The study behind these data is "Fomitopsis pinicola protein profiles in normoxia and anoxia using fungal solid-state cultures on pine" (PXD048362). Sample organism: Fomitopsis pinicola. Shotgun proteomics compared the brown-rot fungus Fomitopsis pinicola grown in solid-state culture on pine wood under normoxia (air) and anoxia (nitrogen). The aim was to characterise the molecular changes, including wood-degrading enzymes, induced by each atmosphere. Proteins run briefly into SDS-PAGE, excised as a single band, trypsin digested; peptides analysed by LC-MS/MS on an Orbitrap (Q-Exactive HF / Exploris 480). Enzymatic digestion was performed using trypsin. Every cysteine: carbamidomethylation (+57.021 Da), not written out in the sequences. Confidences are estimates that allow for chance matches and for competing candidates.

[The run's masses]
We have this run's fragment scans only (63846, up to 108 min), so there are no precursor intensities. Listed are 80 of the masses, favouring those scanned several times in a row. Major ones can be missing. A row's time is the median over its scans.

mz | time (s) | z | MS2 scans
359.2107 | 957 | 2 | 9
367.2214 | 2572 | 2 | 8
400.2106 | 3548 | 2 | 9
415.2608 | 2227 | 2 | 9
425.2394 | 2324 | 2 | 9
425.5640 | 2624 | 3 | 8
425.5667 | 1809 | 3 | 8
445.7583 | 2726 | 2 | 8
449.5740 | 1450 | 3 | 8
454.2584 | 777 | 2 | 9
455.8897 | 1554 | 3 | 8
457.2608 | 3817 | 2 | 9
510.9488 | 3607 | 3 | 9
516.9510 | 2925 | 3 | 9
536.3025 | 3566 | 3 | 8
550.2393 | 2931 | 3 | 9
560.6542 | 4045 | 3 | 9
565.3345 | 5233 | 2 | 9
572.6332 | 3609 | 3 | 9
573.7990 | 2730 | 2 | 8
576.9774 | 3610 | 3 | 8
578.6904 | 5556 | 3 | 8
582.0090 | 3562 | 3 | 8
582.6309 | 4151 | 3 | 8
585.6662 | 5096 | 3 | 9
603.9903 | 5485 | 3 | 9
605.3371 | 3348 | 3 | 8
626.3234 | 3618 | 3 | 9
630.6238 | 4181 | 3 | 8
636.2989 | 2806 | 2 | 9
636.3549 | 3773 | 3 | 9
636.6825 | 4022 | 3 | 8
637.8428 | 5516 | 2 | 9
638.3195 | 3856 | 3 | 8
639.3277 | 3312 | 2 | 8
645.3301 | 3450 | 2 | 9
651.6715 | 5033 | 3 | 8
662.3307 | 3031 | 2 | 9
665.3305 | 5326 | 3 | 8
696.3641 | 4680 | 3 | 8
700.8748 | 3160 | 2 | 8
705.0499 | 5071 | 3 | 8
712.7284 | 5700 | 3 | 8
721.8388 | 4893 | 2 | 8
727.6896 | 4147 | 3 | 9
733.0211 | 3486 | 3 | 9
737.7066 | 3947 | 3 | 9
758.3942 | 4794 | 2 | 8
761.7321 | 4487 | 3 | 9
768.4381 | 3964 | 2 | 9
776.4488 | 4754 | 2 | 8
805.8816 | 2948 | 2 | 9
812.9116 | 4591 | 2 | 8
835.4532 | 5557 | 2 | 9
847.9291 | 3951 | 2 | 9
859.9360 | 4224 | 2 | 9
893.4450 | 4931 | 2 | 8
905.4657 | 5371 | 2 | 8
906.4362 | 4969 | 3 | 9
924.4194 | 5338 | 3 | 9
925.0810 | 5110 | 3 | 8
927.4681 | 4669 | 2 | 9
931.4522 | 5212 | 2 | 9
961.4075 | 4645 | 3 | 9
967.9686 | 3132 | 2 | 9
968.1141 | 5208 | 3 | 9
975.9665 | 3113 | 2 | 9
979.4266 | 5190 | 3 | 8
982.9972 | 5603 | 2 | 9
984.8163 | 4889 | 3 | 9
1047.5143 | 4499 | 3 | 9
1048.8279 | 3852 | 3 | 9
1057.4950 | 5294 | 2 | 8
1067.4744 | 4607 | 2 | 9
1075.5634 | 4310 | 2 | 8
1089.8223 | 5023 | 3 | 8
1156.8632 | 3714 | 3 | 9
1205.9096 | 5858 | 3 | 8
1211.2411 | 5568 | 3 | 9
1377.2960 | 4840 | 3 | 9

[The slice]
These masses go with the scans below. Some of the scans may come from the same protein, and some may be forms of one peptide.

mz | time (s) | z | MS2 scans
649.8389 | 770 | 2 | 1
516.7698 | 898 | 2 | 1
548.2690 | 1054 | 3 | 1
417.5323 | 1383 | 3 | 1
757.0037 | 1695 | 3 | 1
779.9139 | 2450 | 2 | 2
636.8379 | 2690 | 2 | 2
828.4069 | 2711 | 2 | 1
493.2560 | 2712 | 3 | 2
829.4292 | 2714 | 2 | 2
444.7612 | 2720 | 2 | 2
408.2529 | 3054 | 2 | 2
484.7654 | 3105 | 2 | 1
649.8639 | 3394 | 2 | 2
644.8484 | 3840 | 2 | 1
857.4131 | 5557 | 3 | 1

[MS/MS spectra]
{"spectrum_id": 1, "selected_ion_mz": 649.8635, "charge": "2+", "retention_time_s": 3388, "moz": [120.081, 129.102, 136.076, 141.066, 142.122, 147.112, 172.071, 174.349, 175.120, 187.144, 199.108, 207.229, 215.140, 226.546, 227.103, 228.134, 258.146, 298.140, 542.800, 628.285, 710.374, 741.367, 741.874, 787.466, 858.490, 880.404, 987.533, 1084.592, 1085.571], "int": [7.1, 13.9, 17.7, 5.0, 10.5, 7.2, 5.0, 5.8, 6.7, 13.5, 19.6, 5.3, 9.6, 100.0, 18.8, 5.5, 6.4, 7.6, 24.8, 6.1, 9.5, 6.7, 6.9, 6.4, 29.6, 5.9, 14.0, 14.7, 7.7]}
Putative peptide: LTPEAAEVLVEK
Chance of being right: 0.90
Interpreted peaks: y1-H2O (129.102) | y1 (147.112) | a2 (187.144) | b2 (215.140) | y2-H2O (258.146) | internal PEA (298.140) | y10++ (542.800) | y7 (787.466) | y8 (858.490) | y9 (987.533) | y10 (1084.592)

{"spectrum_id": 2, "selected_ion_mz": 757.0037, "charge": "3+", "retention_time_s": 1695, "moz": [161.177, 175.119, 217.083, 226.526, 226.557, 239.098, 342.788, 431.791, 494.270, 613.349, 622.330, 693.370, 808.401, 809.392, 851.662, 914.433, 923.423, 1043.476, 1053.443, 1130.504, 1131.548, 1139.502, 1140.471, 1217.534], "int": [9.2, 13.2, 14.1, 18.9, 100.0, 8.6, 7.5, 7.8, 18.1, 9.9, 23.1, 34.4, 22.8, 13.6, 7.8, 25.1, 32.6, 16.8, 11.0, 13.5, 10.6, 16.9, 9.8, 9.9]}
Putative peptide: AGTNIRGEDESSEDDAQTFAR
Chance of being right: 0.99
Interpreted peaks: y1 (175.119) | internal ES (217.083) | y4 (494.270) | b6 (613.349) | y5 (622.330) | y6 (693.370) | y7 (808.401) | b9 (914.433) | y8 (923.423) | b10 (1043.476) | b11 (1130.504) | y10 (1139.502) | b12 (1217.534)

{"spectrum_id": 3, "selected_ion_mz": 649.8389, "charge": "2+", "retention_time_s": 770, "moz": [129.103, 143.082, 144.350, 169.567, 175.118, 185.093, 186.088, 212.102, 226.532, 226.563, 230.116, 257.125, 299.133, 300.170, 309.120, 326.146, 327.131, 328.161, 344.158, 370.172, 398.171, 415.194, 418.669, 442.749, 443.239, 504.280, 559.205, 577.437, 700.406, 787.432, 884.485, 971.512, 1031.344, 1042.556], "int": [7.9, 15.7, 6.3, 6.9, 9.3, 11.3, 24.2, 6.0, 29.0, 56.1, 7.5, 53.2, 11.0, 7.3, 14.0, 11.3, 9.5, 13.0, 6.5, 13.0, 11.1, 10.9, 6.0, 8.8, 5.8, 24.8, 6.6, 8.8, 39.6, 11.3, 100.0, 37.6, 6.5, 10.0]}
Putative peptide: AANASPSPVTQQK
Chance of being right: 0.99
Interpreted peaks: y1-H2O (129.103) | b2 (143.082) | internal SP (185.093) | internal AN (186.088) | internal TQ-H2O (212.102) | internal TQ (230.116) | b3 (257.125) | b4 (328.161) | internal ANAS (344.158) | internal NASP (370.172) | b5-NH3 (398.171) | b5 (415.194) | y8++ (442.749) | y4 (504.280) | y6 (700.406) | y7 (787.432) | y8 (884.485) | y9 (971.512) | y10 (1042.556)

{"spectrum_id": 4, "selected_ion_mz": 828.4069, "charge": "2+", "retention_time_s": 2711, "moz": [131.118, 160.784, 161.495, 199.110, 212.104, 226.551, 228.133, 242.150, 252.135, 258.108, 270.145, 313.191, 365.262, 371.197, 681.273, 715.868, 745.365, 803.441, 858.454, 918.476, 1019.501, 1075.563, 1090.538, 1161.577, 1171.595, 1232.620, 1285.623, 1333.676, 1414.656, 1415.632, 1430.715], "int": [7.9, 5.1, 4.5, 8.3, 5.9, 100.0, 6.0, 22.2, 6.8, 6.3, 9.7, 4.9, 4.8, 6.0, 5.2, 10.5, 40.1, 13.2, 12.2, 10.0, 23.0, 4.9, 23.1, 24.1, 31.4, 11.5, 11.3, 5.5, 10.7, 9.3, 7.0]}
Putative peptide: IQENPSEIPTGSMPR
Chance of being right: 0.90
Interpreted peaks: b2 (242.150) | b3 (371.197) | y7 (745.365) | y8 (858.454) | y11 (1171.595) | y12 (1285.623) | y13 (1414.656)

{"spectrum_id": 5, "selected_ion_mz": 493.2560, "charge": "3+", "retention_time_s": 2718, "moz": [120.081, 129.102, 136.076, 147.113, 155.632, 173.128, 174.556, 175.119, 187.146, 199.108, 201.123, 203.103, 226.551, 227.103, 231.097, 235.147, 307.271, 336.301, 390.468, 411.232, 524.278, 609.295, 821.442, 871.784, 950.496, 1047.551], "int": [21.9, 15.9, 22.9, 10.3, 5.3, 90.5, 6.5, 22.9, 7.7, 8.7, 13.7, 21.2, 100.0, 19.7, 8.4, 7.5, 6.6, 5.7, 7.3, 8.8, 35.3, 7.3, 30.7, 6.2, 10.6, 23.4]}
Putative peptide: SLTEPEFEELKR
Chance of being right: 0.90
Interpreted peaks: imm(F) (120.081) | a2 (173.128) | y1 (175.119) | internal EP-CO (199.108) | b2 (201.123) | internal TE-CO (203.103) | internal EP (227.103) | internal TE (231.097) | y6++ (411.232) | y8++ (524.278) | y7 (950.496) | y8 (1047.551)

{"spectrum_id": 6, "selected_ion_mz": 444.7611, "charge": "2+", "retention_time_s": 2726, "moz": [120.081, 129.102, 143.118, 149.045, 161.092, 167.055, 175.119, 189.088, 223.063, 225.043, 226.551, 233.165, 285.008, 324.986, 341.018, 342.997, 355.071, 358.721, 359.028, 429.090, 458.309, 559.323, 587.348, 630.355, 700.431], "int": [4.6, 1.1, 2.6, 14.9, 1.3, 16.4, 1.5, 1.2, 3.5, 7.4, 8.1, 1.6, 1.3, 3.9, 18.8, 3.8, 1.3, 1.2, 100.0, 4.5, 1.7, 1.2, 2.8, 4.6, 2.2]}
Putative peptide: TLSELVAR
Chance of being right: 0.80
Not ruled out: TSLELVAR [0.10]
The order of two neighbouring residues is in doubt.
Interpreted peaks (best match): y1 (175.119) | y4 (458.309) | y5 (587.348)

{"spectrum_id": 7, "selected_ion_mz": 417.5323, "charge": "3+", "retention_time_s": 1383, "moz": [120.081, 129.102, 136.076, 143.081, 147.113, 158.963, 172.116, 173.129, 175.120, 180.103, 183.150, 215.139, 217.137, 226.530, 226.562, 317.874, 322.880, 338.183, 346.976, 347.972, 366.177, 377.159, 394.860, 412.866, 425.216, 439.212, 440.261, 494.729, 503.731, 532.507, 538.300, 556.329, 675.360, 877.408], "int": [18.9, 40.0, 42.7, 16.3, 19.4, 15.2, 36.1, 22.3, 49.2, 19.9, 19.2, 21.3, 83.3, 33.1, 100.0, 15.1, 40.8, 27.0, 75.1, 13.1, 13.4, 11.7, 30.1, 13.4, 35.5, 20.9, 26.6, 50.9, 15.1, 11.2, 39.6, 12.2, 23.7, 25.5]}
Putative peptide: MIESDHIYSR
Chance of being right: 0.99
Interpreted peaks: imm(Y) (136.076) | y1 (175.120) | a2 (217.137) | y5++ (338.183) | internal DHI (366.177) | y3 (425.216) | y7++ (439.212) | y8-H2O++ (494.729) | y8++ (503.731) | y4 (538.300) | y5 (675.360)

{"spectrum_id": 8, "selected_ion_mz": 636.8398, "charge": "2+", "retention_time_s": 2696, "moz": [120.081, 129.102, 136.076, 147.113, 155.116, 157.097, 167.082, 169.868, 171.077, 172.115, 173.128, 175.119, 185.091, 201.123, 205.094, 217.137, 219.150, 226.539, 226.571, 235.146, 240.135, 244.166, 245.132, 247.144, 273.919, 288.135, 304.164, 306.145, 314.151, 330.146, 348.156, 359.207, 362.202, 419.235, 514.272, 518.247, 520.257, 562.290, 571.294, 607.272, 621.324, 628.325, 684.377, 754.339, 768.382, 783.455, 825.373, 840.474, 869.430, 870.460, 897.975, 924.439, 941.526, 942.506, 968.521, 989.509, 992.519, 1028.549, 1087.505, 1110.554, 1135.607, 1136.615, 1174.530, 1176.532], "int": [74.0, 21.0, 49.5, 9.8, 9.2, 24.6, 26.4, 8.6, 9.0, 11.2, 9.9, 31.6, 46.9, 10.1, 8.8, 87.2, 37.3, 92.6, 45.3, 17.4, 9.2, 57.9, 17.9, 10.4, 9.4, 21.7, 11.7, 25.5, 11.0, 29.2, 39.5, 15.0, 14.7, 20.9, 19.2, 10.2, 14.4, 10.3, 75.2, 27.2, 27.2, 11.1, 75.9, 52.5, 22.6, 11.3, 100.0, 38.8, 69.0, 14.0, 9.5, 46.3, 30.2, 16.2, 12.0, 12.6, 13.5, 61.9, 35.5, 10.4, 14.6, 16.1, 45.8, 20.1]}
Putative peptide: MLSTGVLGPNAGR
Chance of being right: 0.99
Interpreted peaks: y1 (175.119) | a2 (217.137) | b2 (245.132) | a3 (304.164) | b3-H2O (314.151) | y5 (514.272) | y6 (571.294) | p-NH3++ (628.325) | y7 (684.377) | y8 (783.455) | y9 (840.474) | y10 (941.526) | y11 (1028.549)

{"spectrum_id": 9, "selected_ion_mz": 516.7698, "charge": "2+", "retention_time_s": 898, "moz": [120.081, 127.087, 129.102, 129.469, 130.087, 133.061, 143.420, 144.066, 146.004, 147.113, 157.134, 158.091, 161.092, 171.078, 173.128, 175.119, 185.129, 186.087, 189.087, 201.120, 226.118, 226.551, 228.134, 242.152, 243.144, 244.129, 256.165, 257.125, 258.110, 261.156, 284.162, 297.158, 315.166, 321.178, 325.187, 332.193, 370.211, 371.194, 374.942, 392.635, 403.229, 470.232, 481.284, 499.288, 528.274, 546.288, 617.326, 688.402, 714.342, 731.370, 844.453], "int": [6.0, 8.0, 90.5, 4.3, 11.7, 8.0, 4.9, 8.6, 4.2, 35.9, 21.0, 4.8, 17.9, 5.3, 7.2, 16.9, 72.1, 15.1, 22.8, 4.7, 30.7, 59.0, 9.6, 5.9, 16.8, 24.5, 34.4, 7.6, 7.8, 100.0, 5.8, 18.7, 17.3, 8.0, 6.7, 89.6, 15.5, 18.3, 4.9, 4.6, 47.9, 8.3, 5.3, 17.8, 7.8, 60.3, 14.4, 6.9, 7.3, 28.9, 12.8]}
Putative peptide: TSINAPGASSK
Chance of being right: 0.99
Interpreted peaks: y1-H2O (129.102) | y1-NH3 (130.087) | y1 (147.113) | a2 (161.092) | b2-H2O (171.078) | b2 (189.087) | internal APG (226.118) | b3-H2O (284.162) | internal APGA (297.158) | internal SIN (315.166) | y3 (321.178) | y6-H2O (528.274) | y6 (546.288) | y7 (617.326) | y8-NH3 (714.342) | y8 (731.370) | y9 (844.453)

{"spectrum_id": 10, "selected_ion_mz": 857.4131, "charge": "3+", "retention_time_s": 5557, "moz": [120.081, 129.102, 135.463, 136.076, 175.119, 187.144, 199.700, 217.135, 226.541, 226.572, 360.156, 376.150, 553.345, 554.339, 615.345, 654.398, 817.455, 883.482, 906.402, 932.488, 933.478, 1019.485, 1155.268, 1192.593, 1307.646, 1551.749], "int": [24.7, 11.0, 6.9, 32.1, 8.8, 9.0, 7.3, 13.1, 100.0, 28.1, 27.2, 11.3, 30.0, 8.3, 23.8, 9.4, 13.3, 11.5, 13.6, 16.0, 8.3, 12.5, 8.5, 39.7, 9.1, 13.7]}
Putative peptide: SPTGSANYAGLPFDPYDYTPLPAR
Chance of being right: 0.90
Interpreted peaks: imm(F) (120.081) | imm(Y) (136.076) | y1 (175.119) | internal PFD (360.156) | internal DPY (376.150) | y5 (553.345) | y6 (654.398) | y7 (817.455) | b10 (906.402) | y8 (932.488) | b11 (1019.485) | y10 (1192.593) | y11 (1307.646) | y13 (1551.749)

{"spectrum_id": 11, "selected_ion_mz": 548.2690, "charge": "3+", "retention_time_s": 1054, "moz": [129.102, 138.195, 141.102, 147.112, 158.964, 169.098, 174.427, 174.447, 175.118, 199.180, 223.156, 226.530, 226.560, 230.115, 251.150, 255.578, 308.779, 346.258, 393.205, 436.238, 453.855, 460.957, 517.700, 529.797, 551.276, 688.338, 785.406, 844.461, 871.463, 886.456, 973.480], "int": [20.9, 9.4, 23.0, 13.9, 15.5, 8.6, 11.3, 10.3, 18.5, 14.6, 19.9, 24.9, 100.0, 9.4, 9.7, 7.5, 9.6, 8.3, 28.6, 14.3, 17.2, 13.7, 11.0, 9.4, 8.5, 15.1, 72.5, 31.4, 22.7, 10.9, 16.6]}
Putative peptide: APSAAGSGASTPYGHGVR
Chance of being right: 0.90
Interpreted peaks: a2 (141.102) | b2 (169.098) | y1 (175.118) | internal SAA (230.115) | y7++ (393.205) | y11++ (551.276) | y7 (785.406) | y8 (886.456) | y9 (973.480)

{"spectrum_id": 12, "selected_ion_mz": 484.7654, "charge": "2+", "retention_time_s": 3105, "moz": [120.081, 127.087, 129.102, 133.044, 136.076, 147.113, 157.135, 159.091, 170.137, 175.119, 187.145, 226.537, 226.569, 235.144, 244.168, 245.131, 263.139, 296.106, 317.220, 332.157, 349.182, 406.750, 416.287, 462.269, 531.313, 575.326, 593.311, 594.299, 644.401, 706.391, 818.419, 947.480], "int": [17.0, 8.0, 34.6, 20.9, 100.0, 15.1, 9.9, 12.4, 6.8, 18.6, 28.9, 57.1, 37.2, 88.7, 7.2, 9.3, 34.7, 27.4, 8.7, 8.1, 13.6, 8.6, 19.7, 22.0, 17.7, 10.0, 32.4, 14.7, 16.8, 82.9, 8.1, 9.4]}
Putative peptide: YVLMLSSR
Chance of being right: 0.99
Interpreted peaks: imm(Y) (136.076) | y1 (175.119) | a2 (235.144) | b2-H2O (245.131) | b2 (263.139) | y3-NH3 (332.157) | y3 (349.182) | y4 (462.269) | y5 (593.311) | y6 (706.391)

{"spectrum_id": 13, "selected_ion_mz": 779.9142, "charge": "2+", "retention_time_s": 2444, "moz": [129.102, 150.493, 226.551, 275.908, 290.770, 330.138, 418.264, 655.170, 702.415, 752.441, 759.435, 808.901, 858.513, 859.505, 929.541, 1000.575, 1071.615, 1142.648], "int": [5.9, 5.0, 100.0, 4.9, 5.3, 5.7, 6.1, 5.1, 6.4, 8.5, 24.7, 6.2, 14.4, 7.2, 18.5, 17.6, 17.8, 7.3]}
Putative peptide: SGANSAAAAVGGAGVTGLK
Chance of being right: 0.99
Interpreted peaks: y1-H2O (129.102) | b4 (330.138) | y4 (418.264) | y8 (702.415) | y9 (759.435) | y10 (858.513) | y11 (929.541) | y12 (1000.575) | y13 (1071.615) | y14 (1142.648)

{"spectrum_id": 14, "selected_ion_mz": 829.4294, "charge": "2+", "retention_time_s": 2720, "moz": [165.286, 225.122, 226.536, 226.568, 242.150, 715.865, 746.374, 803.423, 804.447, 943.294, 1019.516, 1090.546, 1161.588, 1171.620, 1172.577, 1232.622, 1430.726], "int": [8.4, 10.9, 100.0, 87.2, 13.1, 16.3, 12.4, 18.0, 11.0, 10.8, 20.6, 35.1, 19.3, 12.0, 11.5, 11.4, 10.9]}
Putative peptide: LNPTAAATDSVNLQSR
Chance of being right: 0.90
Interpreted peaks: y14++ (715.865) | y9 (1019.516) | y10 (1090.546) | y11 (1161.588) | y12 (1232.622) | y14 (1430.726)

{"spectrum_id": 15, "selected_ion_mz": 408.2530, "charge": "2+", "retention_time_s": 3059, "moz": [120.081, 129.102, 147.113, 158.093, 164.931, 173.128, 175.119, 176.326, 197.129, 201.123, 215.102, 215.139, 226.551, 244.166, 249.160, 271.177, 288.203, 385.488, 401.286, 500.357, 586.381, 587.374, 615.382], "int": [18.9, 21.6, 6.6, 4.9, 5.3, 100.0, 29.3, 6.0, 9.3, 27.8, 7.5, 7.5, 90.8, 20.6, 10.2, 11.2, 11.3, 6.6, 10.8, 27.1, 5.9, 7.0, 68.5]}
Putative peptide: SLDVILR
Chance of being right: 0.99
Interpreted peaks: y1-NH3 (158.093) | a2 (173.128) | y1 (175.119) | b2 (201.123) | internal DV (215.102) | y2-NH3 (271.177) | y2 (288.203) | y3 (401.286) | y4 (500.357) | y5 (615.382)

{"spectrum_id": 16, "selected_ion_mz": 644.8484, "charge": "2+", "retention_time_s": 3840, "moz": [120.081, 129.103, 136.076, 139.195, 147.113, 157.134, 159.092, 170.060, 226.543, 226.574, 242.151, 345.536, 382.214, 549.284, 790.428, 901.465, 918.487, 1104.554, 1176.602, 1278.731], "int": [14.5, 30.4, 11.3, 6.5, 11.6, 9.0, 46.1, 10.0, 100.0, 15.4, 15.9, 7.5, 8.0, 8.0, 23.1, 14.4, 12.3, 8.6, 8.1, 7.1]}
Putative peptide: IAWQLQIDSSK
Chance of being right: 0.99
Interpreted peaks: y1-H2O (129.103) | y1 (147.113) | a2 (157.134) | imm(W) (159.092) | y5 (549.284) | y7 (790.428) | y8-NH3 (901.465) | y8 (918.487) | y9 (1104.554)

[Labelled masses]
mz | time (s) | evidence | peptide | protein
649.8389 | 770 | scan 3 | AANASPSPVTQQK | Actin-like ATPase domain-containing protein (S8DL27)
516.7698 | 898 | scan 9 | TSINAPGASSK | Actin-like ATPase domain-containing protein (S8DL27)
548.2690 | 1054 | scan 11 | APSAAGSGASTPYGHGVR | Actin-like ATPase domain-containing protein (S8DL27)
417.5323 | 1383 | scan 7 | MIESDHIYSR | DNA replication licensing factor MCM6 (S8FBV0)
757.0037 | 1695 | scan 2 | AGTNIRGEDESSEDDAQTFAR | DNA replication licensing factor MCM6 (S8FBV0)
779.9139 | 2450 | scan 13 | SGANSAAAAVGGAGVTGLK | DNA replication licensing factor MCM6 (S8FBV0)
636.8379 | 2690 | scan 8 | MLSTGVLGPNAGR | Actin-like ATPase domain-containing protein (S8DL27)
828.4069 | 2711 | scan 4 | IQENPSEIPTGSMPR | DNA replication licensing factor MCM6 (S8FBV0)
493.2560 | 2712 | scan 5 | SLTEPEFEELKR | DNA replication licensing factor MCM6 (S8FBV0)
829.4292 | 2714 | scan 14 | LNPTAAATDSVNLQSR | DNA replication licensing factor MCM6 (S8FBV0)
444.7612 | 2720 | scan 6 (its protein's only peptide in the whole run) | TLSELVAR (uncertain) | separase (S8E105), if the peptide is right (rests on one peptide)
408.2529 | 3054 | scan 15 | SLDVILR | DNA replication licensing factor MCM6 (S8FBV0)
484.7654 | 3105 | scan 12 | YVLMLSSR | Actin-like ATPase domain-containing protein (S8DL27)
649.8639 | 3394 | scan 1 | LTPEAAEVLVEK | DNA replication licensing factor MCM6 (S8FBV0)
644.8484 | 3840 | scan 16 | IAWQLQIDSSK | DNA replication licensing factor MCM6 (S8FBV0)
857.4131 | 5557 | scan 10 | SPTGSANYAGLPFDPYDYTPLPAR | Actin-like ATPase domain-containing protein (S8DL27)

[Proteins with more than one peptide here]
- Scans 1, 2, 4, 5, 7, 13, 14, 15 and 16: 9 peptides of DNA replication licensing factor MCM6 (FOMPIDRAFT_149360, S8FBV0, Fomitopsis schrenkii). These scans cover residues 193-208, 289-299, 308-329, 374-392, 417-459 and 696-707 of its 980 residues.
- Scans 3, 8, 9, 10, 11 and 12: 6 peptides of Actin-like ATPase domain-containing protein (FOMPIDRAFT_1134789, S8DL27, Fomitopsis schrenkii). These scans cover residues 116-123, 218-230, 233-245, 247-270 and 371-399 of its 542 residues.